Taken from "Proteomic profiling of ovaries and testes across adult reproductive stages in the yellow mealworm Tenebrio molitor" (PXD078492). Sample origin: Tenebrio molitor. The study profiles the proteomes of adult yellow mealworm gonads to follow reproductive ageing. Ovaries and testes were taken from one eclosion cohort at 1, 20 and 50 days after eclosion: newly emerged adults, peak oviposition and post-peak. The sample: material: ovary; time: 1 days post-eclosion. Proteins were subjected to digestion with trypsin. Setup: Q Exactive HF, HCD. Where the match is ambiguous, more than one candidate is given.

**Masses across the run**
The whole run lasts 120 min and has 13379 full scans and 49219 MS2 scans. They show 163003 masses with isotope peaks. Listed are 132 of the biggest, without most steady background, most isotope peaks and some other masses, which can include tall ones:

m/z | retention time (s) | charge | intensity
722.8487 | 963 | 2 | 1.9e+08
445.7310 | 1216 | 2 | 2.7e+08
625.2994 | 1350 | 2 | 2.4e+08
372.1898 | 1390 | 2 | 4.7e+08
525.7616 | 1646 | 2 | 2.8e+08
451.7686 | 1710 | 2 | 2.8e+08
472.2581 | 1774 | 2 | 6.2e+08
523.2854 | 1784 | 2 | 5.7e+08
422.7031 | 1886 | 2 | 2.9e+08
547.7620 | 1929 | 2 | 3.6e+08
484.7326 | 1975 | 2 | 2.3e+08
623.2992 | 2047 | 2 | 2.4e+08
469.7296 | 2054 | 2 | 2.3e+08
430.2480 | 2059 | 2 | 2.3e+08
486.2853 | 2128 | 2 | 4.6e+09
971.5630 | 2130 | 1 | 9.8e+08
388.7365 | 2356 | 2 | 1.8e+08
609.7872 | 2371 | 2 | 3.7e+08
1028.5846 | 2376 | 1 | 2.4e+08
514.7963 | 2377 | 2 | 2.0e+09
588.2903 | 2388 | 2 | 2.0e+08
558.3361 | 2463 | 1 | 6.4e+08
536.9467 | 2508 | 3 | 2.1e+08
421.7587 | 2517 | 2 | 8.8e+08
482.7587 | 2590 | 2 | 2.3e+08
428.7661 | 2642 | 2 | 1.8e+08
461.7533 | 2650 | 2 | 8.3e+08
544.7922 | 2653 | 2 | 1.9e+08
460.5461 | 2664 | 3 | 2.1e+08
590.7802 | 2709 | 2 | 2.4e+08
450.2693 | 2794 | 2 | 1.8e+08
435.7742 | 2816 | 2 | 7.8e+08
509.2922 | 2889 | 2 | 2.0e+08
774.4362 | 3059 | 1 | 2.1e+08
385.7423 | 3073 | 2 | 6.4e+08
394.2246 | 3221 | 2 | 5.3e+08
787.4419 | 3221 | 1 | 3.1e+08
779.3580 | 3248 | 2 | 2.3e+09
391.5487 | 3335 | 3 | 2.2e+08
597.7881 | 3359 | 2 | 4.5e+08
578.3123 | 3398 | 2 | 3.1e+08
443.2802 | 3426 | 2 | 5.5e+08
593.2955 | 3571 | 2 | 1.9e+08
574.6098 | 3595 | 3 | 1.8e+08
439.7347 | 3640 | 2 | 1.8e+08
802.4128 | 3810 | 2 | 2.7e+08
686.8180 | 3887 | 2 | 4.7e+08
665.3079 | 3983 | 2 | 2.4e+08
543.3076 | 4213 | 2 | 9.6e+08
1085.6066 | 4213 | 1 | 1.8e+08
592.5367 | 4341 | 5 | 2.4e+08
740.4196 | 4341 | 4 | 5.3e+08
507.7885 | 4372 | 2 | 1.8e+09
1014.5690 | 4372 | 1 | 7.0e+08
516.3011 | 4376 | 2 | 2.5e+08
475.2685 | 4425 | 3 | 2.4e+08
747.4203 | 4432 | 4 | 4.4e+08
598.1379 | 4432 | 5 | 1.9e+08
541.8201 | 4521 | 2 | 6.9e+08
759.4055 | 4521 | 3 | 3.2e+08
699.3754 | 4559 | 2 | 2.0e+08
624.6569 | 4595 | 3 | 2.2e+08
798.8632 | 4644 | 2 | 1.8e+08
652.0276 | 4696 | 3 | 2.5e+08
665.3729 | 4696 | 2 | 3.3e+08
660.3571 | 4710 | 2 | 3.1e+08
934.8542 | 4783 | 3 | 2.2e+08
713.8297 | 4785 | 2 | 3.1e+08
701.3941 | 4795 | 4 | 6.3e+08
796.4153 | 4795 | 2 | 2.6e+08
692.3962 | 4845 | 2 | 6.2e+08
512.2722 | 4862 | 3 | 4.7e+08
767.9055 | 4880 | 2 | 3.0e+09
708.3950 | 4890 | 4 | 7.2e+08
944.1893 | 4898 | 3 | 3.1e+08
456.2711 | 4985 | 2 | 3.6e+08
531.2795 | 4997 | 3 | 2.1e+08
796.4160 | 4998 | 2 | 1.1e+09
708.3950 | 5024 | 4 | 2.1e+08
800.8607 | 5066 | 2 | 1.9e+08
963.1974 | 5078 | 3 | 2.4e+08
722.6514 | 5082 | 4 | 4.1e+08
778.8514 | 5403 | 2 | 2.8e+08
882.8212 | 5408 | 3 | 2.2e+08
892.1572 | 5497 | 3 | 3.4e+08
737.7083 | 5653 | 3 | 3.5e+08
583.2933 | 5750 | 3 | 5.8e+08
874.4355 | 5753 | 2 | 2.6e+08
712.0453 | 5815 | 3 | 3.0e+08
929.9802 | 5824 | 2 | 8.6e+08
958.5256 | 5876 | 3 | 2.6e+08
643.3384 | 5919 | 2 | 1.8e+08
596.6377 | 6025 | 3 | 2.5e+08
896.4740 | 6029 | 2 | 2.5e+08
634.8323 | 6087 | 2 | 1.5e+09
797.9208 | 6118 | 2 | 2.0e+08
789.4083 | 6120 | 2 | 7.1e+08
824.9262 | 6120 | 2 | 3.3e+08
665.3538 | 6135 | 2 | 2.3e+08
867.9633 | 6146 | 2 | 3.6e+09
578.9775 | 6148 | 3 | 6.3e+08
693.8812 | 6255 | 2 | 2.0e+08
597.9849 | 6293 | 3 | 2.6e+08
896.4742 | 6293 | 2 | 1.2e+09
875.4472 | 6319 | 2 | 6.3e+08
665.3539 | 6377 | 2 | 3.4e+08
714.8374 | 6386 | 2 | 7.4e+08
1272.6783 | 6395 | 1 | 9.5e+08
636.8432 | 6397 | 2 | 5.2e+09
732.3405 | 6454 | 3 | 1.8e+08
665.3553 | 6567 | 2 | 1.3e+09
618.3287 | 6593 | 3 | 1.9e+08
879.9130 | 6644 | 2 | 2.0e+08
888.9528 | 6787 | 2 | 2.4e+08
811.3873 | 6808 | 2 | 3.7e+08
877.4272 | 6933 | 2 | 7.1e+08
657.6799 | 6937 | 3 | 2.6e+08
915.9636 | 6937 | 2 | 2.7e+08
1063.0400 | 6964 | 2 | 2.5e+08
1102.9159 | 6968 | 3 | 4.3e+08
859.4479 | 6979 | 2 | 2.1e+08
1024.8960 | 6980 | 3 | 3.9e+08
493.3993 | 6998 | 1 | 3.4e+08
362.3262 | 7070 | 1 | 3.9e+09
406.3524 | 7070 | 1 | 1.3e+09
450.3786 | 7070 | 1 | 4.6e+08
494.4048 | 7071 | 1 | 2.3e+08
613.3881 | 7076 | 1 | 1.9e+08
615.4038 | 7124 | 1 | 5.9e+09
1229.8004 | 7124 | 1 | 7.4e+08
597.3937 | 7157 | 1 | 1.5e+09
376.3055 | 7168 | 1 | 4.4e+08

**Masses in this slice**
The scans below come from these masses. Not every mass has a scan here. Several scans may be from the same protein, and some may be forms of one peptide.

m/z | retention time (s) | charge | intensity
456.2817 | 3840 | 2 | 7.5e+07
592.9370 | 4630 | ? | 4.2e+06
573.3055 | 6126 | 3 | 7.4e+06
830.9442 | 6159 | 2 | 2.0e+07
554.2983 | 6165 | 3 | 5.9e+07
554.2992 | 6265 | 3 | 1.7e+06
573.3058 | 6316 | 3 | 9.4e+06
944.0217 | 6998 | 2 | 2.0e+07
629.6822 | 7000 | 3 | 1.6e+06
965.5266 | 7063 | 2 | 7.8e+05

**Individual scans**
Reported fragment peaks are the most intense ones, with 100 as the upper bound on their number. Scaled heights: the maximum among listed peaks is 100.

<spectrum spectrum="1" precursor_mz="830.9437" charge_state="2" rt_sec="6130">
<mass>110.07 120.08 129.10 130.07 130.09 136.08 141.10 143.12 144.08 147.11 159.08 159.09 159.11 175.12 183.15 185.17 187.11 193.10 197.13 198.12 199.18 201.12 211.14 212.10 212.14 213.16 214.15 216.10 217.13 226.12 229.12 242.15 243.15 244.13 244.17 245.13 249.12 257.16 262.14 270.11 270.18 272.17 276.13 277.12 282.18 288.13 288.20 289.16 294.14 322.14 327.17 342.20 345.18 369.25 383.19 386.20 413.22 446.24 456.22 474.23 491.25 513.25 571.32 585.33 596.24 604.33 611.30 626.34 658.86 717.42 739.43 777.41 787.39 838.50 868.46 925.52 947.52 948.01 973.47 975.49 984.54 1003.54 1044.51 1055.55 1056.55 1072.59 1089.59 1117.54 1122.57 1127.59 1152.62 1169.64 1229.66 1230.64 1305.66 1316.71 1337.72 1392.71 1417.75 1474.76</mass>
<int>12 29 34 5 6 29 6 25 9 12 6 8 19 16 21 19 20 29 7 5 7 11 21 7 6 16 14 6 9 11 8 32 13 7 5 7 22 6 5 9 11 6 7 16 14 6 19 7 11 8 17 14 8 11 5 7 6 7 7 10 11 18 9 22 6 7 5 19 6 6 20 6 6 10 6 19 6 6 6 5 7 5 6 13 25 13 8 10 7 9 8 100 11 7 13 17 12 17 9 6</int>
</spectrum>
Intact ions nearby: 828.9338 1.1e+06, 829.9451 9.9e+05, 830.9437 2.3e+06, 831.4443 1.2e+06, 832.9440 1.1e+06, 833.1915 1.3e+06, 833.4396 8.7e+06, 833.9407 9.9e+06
Top candidate: SVGTFPFSVILSHNR (0.99)
Peak identities: 1169.64 y10, 120.08 imm(F), 585.33 y10(2+), 187.11 b2, 739.43 y6, 925.52 y8, 626.34 y5, 159.11 a2, 513.25 y4, 327.17 b4-H2O, 1316.71 y11, 175.12 y1, 1072.59 y9, 1055.55 y9-NH3, 110.07 imm(H), 226.12 b3-H2O, 838.50 y7, 474.23 b5-H2O, 1417.75 y12, 345.18 b4, 1152.62 y10-NH3, 289.16 y2, 244.13 b3, 1474.76 y13, 658.86 y11(2+)

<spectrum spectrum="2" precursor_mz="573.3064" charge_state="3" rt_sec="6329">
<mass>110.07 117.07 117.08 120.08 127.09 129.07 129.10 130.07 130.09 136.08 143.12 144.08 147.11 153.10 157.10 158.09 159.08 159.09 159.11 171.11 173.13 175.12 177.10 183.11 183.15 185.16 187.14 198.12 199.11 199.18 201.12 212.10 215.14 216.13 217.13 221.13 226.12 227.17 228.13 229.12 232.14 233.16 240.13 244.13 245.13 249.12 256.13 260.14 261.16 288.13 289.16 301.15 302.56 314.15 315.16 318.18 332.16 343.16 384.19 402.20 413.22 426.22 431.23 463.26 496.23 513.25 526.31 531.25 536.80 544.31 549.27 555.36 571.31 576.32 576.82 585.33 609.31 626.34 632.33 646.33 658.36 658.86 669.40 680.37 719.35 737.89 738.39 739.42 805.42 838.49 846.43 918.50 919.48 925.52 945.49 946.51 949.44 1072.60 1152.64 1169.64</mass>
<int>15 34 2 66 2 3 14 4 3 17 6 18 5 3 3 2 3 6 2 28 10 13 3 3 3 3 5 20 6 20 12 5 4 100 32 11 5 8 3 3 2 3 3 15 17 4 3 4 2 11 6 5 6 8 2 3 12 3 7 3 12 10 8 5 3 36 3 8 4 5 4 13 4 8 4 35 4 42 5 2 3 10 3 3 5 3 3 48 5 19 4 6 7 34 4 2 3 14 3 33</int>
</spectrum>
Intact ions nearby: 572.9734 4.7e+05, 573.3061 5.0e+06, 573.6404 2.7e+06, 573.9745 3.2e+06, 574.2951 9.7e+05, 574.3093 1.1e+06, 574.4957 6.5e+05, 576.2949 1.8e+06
Compared with scan 1, this peptide measures about 57.02 Da heavier. Recurring here: scan 1's y4, y5, y6, y7, y8, y10, y10(2+) and y11(2+). Moved by the same mass: that scan's b2 to 244.13, b3 to 301.15, b4 to 402.20.
Top candidate: (+57.02)-SVGTFPFSVILSHNR (0.70)
Peak identities: 216.13 a2, 120.08 imm(F), 739.42 y6, 626.34 y5, 513.25 y4, 585.33 y10(2+), 925.52 y8, 117.07 a1, 1169.64 y10, 217.13 int FP-CO, 199.18 int IL-CO, 838.49 y7, 245.13 int FP, 244.13 b2, 110.07 imm(H), 129.10 int VG-CO, 175.12 y1, 332.16 int PFS, 201.12 int LS, 221.13 int TF-CO, 426.22 y3, 173.13 int LS-CO, 658.86 y11(2+), 576.32 y10-H2O(2+), 314.15 int PFS-H2O, 531.25 b5-H2O, 227.17 int IL, 431.23 int PFSV, 384.19 b4-H2O, 289.16 y2, 226.12 b2-H2O, 301.15 b3, 463.26 y8(2+), 544.31 int PFSVI, 576.82 y10-NH3(2+), 249.12 int TF, 549.27 b5, 609.31 y5-NH3, 536.80 y9(2+), 738.39 y13(2+) isotope, 159.08 int GT, 183.11 int LS-H2O, 496.23 y4-NH3, 402.20 b4, 737.89 y13(2+), 157.10 int VG, 158.09 y1-NH3

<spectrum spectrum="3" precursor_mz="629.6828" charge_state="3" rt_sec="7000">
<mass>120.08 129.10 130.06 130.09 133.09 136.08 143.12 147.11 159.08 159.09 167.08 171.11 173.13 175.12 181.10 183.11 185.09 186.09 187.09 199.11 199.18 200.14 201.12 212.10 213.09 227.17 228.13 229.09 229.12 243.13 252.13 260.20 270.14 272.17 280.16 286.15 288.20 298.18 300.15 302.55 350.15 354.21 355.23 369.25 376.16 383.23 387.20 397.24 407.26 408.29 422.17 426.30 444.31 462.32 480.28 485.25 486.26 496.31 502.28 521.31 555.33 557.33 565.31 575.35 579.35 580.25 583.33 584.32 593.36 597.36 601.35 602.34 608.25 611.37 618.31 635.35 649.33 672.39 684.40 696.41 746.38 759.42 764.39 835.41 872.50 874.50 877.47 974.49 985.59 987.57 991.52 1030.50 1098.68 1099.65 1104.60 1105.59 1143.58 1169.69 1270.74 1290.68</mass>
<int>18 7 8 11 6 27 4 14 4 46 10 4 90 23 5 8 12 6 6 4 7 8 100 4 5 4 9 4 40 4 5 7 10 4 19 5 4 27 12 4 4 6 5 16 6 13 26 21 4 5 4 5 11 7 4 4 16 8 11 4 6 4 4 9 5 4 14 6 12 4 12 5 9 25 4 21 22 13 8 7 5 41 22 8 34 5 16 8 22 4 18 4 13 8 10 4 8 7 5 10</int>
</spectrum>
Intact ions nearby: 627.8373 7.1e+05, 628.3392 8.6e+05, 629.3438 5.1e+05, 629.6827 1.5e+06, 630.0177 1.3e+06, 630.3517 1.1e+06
Top candidate: SLPSLVWLNLENNFIK (0.99)
Peak identities: 201.12 b2, 173.13 a2, 159.09 imm(W), 298.18 b3, 764.39 y6, 397.24 int PSLV, 635.35 y5, 280.16 b3-H2O, 991.52 y8, 120.08 imm(F), 877.47 y7, 583.33 int PSLVW, 147.11 y1, 130.09 y1-NH3, 1104.60 y9, 1290.68 y10, 974.49 y8-NH3, 183.11 b2-H2O, 129.10 y1-H2O, 696.41 int PSLVWL, 260.20 y2, 376.16 int NNF, 579.35 b6-H2O, 746.38 y6-H2O, 521.31 y4, 407.26 y3, 480.28 b5-H2O, 597.36 b6

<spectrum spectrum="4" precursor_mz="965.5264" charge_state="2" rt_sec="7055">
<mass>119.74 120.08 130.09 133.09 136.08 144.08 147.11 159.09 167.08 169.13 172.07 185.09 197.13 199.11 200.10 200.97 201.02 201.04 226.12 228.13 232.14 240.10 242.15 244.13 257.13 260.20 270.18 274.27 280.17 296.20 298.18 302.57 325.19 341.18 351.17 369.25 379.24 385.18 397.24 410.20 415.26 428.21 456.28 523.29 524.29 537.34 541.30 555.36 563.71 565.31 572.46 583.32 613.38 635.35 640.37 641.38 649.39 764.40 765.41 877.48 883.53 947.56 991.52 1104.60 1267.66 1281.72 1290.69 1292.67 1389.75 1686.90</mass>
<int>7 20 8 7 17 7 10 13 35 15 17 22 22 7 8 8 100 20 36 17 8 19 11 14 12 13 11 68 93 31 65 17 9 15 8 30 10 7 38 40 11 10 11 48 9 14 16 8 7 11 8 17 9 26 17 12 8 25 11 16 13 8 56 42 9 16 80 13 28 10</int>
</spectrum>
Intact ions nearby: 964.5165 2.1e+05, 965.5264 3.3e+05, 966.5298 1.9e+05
Compared with scan 3, this peptide measures about 43.01 Da heavier. Recurring here: that scan's y1, y2, y5, y6, y7, y8, y9 and y10. Shifted by that mass: scan 3's b2 to 244.13, b3 to 341.18, b6 to 640.37.
Top candidate: (+43.01)-SLPSLVWLNLENNFIK (0.90)
Peak identities: 280.17 int LPS-H2O, 1290.69 y10, 298.18 int LPS, 991.52 y8, 523.29 b5-H2O, 1104.60 y9, 410.20 b4-H2O, 397.24 int PSLV, 226.12 b2-H2O, 1389.75 y11, 635.35 y5, 764.40 y6, 120.08 imm(F), 583.32 int PSLVW, 640.37 b6, 877.48 y7, 541.30 b5, 341.18 b3, 244.13 b2, 159.09 imm(W), 260.20 y2, 147.11 y1, 428.21 b4, 1686.90 y14, 130.09 y1-NH3

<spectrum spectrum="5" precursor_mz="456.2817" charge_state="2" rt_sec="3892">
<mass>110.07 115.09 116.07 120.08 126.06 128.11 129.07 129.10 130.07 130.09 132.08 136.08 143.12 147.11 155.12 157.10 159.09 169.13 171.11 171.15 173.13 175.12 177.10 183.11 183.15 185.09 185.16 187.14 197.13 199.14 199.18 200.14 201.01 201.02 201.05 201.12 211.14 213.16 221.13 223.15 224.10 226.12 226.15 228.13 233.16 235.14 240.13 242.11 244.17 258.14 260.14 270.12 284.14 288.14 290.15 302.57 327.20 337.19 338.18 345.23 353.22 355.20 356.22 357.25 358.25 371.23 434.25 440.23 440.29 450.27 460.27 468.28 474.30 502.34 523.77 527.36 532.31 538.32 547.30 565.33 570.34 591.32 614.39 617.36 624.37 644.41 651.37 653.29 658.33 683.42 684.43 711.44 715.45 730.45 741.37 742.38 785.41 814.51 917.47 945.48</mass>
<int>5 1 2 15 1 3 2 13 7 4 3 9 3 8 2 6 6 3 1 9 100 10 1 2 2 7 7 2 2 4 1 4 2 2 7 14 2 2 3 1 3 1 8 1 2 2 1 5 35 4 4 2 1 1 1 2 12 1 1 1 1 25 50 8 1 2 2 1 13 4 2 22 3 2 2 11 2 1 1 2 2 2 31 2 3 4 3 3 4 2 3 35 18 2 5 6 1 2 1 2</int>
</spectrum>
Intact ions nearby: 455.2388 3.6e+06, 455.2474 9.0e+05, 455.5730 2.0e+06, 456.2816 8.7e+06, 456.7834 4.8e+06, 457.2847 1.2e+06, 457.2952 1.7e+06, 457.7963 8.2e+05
Top candidate: SLPSGILPK (0.99)
Peak identities: 173.13 a2, 356.22 y7(2+), 711.44 y7, 244.17 y2, 614.39 y6, 355.20 int LPSG, 468.28 int PSGIL, 201.12 b2, 129.10 y1-H2O, 527.36 y5, 147.11 y1, 226.15 y2-H2O, 357.25 y3, 185.09 int PS, 157.10 int PS-CO, 242.11 int PSG, 258.14 int SGI, 130.09 y1-NH3, 143.12 int GI-CO, 224.10 int PSG-H2O, 565.33 int PSGILP, 371.23 int SGIL, 211.14 int LP, 183.11 b2-H2O, 183.15 int LP-CO, 171.11 int GI, 240.13 int SGI-H2O

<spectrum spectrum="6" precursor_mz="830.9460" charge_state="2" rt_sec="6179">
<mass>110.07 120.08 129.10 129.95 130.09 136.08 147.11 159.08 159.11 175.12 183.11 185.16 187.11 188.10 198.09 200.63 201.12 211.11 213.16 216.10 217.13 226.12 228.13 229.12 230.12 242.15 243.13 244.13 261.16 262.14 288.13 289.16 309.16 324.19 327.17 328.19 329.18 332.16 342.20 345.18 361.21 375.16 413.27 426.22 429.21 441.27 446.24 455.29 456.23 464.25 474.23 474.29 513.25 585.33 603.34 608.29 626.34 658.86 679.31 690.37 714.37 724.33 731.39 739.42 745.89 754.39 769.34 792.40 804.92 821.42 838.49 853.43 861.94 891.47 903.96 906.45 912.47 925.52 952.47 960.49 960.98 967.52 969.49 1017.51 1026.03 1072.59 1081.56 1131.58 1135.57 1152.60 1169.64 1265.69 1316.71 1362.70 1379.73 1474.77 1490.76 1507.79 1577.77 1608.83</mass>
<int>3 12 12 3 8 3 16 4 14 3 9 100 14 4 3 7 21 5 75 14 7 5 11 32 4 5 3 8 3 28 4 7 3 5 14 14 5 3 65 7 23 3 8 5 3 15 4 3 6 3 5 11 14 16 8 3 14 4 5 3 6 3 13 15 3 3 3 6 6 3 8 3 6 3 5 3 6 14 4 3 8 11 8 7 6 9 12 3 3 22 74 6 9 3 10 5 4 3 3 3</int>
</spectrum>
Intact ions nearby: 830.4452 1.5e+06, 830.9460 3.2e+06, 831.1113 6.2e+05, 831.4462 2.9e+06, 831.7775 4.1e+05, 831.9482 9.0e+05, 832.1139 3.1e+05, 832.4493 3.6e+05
Same precursor as scan 1. Recurring here: that scan's y7, y8, y9, y10, y10(2+), y11, y11(2+) and y13.
Top candidate: SVGTFPFSVILSHNR (0.99)
Peak identities: 1169.64 y10, 1152.60 y10-NH3, 585.33 y10(2+), 739.42 y6, 187.11 b2, 925.52 y8, 159.11 a2, 327.17 b4-H2O, 513.25 y4, 626.34 y5, 120.08 imm(F), 1316.71 y11, 1072.59 y9, 244.13 b3, 413.27 int SVIL, 838.49 y7, 345.18 b4, 226.12 b3-H2O, 474.23 b5-H2O, 1474.77 y13, 426.22 y3, 658.86 y11(2+), 175.12 y1, 110.07 imm(H), 332.16 int PFS
Further peaks fit a co-eluting peptide: IVEVLNTNTQNLANHVQEIVDK, charge 3, m/z 831.11; its peaks: 147.11 y1, 213.16 b2, 262.14 y2, 342.20 b3, 361.21 y3, 441.27 b4, 474.29 y4, 603.34 y5, 731.39 y6, 967.52 y8, 1081.56 y9, 1265.69 y11, 1379.73 y12, 1507.79 y13, 1608.83 y14

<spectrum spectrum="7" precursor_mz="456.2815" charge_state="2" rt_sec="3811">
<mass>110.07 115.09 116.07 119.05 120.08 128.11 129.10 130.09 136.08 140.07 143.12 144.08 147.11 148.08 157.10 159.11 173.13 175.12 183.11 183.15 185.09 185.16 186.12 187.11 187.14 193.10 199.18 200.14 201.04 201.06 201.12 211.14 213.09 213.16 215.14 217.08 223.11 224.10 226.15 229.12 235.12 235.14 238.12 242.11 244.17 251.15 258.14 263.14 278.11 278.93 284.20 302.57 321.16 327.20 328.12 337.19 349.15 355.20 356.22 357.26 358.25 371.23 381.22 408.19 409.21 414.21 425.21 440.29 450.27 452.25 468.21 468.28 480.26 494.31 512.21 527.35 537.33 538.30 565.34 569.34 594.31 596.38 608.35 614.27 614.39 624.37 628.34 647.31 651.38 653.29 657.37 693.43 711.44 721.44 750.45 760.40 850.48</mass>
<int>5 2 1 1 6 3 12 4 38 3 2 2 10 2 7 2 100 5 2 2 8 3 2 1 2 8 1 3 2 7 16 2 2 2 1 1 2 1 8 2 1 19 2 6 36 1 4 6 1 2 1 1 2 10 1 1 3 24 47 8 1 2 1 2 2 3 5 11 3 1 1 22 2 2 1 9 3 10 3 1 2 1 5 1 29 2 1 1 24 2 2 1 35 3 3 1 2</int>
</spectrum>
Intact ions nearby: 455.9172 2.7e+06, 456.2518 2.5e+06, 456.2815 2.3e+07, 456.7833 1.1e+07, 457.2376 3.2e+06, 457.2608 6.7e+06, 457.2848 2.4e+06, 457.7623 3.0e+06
Same precursor as scan 5. Shared peaks include scan 5's b2, y1, y2, y5, y6, y7 and y7(2+).
Top candidate: SLPSGILPK (0.99)
Peak identities: 173.13 a2, 356.22 y7(2+), 244.17 y2, 711.44 y7, 614.39 y6, 355.20 int LPSG, 468.28 int PSGIL, 201.12 b2, 129.10 y1-H2O, 147.11 y1, 527.35 y5, 185.09 int PS, 226.15 y2-H2O, 157.10 int PS-CO, 242.11 int PSG, 258.14 int SGI, 130.09 y1-NH3, 565.34 int PSGILP, 183.15 int LP-CO, 371.23 int SGIL, 211.14 int LP, 183.11 b2-H2O, 224.10 int PSG-H2O, 284.20 int GIL, 693.43 y7-H2O, 596.38 y6-H2O

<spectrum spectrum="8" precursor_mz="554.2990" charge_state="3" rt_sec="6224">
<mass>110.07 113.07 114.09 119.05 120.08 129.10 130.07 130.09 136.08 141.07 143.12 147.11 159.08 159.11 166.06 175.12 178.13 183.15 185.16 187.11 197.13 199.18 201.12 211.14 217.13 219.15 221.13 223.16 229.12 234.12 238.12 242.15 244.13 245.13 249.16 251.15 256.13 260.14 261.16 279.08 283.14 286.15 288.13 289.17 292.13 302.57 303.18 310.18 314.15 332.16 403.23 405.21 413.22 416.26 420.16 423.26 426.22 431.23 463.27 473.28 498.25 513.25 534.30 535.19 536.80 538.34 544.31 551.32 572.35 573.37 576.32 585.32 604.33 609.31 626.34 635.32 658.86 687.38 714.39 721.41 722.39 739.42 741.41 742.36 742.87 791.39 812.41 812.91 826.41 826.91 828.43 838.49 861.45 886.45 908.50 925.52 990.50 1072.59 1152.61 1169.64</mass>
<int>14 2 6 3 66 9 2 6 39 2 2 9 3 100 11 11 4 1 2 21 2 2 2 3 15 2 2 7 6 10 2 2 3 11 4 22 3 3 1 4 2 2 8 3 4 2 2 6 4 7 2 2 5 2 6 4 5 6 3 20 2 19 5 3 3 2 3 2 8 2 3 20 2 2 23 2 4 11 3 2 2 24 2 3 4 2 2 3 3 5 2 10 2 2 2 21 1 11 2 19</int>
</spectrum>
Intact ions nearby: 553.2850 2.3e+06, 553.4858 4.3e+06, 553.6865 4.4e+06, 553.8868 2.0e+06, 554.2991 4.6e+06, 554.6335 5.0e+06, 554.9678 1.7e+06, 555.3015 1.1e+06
Same neutral mass as scan 6, at another charge. Recurring here: scan 6's y5, y6, y7, y8, y9, y10, y10(2+) and y11(2+).
Top candidate: SVGTFPFSVILSHNR (0.99)
Peak identities: 159.11 a2, 120.08 imm(F), 739.42 y6, 626.34 y5, 187.11 b2, 925.52 y8, 585.32 y10(2+), 1169.64 y10, 513.25 y4, 217.13 int FP-CO, 110.07 imm(H), 1072.59 y9, 175.12 y1, 245.13 int FP, 838.49 y7, 332.16 int PFS, 431.23 int PFSV, 426.22 y3, 658.86 y11(2+), 314.15 int PFS-H2O, 159.08 int GT, 576.32 y10-H2O(2+), 289.17 y2, 544.31 int PFSVI, 463.27 y8(2+), 536.80 y9(2+), 244.13 b3, 201.12 int LS, 405.21 int VGTF, 722.39 y6-NH3, 141.07 int GT-H2O, 609.31 y5-NH3, 1152.61 y10-NH3, 721.41 y6-H2O

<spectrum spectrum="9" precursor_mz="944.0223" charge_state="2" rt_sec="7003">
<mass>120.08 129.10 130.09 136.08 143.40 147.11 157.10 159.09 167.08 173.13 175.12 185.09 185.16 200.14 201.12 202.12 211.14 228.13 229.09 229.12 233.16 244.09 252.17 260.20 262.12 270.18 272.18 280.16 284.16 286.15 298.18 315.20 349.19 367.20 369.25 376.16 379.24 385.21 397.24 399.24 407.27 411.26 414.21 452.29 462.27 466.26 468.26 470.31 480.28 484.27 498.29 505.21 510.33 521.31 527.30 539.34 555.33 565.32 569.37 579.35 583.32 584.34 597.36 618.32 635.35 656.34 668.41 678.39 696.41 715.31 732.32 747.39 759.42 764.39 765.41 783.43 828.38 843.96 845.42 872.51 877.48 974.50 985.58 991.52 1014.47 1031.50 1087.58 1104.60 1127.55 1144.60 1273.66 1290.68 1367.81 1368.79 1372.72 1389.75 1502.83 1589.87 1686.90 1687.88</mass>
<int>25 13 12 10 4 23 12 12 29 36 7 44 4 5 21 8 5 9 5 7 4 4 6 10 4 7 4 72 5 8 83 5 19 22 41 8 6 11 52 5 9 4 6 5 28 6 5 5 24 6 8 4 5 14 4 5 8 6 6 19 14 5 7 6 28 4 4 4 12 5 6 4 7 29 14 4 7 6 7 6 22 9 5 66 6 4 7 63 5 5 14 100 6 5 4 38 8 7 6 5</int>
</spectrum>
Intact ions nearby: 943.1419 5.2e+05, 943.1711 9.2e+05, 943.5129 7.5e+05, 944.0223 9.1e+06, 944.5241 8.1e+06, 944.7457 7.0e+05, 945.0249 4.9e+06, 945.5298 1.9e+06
Same neutral mass as scan 3, at another charge and at about the same time. Recurring here: that scan's y3, y4, y5, y6, y7, y8, y9 and y10.
Top candidate: SLPSLVWLNLENNFIK (0.99)
Peak identities: 1290.68 y10, 298.18 b3, 280.16 b3-H2O, 991.52 y8, 1104.60 y9, 397.24 int PSLV, 185.09 int PS, 1389.75 y11, 173.13 a2, 167.08 int PS-H2O, 764.39 y6, 635.35 y5, 120.08 imm(F), 480.28 b5-H2O, 147.11 y1, 367.20 b4-H2O, 877.48 y7, 201.12 b2, 579.35 b6-H2O, 583.32 int PSLVW, 521.31 y4, 1273.66 y10-NH3, 129.10 y1-H2O, 157.10 int PS-CO, 696.41 int PSLVWL, 159.09 imm(W), 130.09 y1-NH3, 385.21 b4, 260.20 y2, 974.50 y8-NH3, 407.27 y3, 228.13 int LN, 376.16 int NNF, 1502.83 y12, 498.29 b5, 286.15 int VW, 270.18 a3, 1087.58 y9-NH3, 597.36 b6, 1589.87 y13, 843.96 y14(2+), 414.21 int WLN, 618.32 y5-NH3, 399.24 int LVW, 229.09 int NN, 200.14 int LN-CO, 211.14 int LP, 783.43 b7, 527.30 int WLNL, 1372.72 y11-NH3, 411.26 int LPSL, 262.12 int NF, 505.21 int ENNF, 244.09 int EN

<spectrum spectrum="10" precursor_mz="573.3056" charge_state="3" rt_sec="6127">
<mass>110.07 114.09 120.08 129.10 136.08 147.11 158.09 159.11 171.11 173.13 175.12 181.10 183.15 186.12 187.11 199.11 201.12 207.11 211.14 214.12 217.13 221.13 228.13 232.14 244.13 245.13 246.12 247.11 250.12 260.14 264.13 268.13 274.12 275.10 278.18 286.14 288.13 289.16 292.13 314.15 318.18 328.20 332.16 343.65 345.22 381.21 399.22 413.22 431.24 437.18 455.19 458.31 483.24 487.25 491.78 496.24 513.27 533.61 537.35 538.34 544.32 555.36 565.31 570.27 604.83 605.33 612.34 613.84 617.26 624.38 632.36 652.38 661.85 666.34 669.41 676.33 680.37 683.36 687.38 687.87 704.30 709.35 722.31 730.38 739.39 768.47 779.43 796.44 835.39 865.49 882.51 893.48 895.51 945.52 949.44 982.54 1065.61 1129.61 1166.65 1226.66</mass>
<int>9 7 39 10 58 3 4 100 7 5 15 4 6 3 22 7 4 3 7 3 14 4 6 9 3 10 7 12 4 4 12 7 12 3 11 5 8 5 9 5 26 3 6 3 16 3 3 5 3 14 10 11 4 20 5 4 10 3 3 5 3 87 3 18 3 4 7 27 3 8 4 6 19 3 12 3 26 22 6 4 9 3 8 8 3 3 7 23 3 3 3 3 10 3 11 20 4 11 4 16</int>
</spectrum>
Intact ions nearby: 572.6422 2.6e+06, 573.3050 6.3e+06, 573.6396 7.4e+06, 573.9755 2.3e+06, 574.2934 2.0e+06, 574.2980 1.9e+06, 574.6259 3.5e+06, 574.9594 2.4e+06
Relative to scan 6, the neutral mass is about 57.02 Da heavier. Shared peaks include that scan's b2, b3 and y1. Moved by the same mass: that scan's y3 to 483.24, y4 to 570.27, y5 to 683.36, y6 to 796.44, y7 to 895.51.
Top candidate: SVGTFPFSVILSH(+57.02)NR (0.90)
Peak identities: 159.11 a2, 120.08 imm(F), 613.84 y10(2+), 796.44 y6, 683.36 y5, 187.11 b2, 982.54 y8, 570.27 y4, 1226.66 y10, 175.12 y1, 1129.61 y9, 895.51 y7, 110.07 imm(H), 332.16 int PFS, 491.78 y8(2+), 314.15 int PFS-H2O, 289.16 y2, 483.24 y3, 158.09 y1-NH3, 605.33 y10-NH3(2+), 244.13 b3, 565.31 y9(2+), 544.32 int PFSVI, 604.83 y10-H2O(2+)

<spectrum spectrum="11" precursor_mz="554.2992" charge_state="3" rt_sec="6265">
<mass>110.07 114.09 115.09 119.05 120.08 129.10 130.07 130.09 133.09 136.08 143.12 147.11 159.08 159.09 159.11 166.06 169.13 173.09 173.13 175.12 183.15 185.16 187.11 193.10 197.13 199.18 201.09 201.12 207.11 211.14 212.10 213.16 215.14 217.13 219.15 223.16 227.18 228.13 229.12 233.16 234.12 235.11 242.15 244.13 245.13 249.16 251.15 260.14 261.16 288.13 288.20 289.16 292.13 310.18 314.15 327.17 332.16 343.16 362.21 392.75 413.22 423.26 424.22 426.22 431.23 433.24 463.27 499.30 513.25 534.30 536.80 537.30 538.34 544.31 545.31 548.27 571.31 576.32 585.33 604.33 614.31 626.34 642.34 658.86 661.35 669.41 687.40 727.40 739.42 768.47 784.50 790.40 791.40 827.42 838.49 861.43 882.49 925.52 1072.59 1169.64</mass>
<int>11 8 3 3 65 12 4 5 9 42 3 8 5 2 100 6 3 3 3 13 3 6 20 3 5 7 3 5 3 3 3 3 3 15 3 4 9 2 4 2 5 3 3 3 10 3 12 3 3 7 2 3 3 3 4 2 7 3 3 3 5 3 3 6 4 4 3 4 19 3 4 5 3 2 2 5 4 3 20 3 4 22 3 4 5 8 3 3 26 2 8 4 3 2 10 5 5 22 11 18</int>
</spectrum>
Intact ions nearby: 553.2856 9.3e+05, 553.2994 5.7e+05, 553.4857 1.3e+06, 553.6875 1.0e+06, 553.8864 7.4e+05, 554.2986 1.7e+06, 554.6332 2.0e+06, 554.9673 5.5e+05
The same precursor as scan 8. Shared peaks include that scan's y7, y8, y8(2+), y9, y9(2+), y10, y10(2+) and y11(2+).
Top candidate: SVGTFPFSVILSHNR (0.99)
Peak identities: 159.11 a2, 120.08 imm(F), 739.42 y6, 925.52 y8, 626.34 y5, 187.11 b2, 585.33 y10(2+), 513.25 y4, 1169.64 y10, 217.13 int FP-CO, 175.12 y1, 1072.59 y9, 110.07 imm(H), 245.13 int FP, 838.49 y7, 227.18 int IL, 332.16 int PFS, 199.18 int IL-CO, 185.16 int VI-CO, 426.22 y3, 201.12 int LS, 159.08 int GT, 658.86 y11(2+), 431.23 int PFSV, 536.80 y9(2+), 244.13 b3, 207.11 int FS-CO, 289.16 y2, 173.13 int LS-CO, 576.32 y10-H2O(2+), 463.27 y8(2+), 213.16 int VI, 235.11 int FS, 327.17 b4-H2O, 544.31 int PFSVI

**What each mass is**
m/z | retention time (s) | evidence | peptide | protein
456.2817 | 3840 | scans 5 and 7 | SLPSGILPK | Uncharacterized protein (A0A8J6H768)
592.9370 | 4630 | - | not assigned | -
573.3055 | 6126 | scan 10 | SVGTFPFSVILSH(+57.02)NR | Uncharacterized protein (A0A8J6H768)
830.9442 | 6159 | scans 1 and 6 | SVGTFPFSVILSHNR | Uncharacterized protein (A0A8J6H768)
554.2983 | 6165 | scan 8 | SVGTFPFSVILSHNR | Uncharacterized protein (A0A8J6H768)
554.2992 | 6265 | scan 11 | SVGTFPFSVILSHNR | Uncharacterized protein (A0A8J6H768)
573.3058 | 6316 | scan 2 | (+57.02)-SVGTFPFSVILSHNR (uncertain) | Uncharacterized protein (A0A8J6H768), if the peptide is right
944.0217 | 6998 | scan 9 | SLPSLVWLNLENNFIK | Uncharacterized protein (A0A8J6H768)
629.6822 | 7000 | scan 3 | SLPSLVWLNLENNFIK | Uncharacterized protein (A0A8J6H768)
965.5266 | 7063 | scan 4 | (+43.01)-SLPSLVWLNLENNFIK | Uncharacterized protein (A0A8J6H768)

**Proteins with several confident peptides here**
- Scans 1, 3, 4, 5, 6, 7, 8, 9, 10 and 11: 3 peptides of Uncharacterized protein (GEV33_013483, A0A8J6H768). These scans cover residues 341-380 of its 581 residues. Scan 2 may belong here too.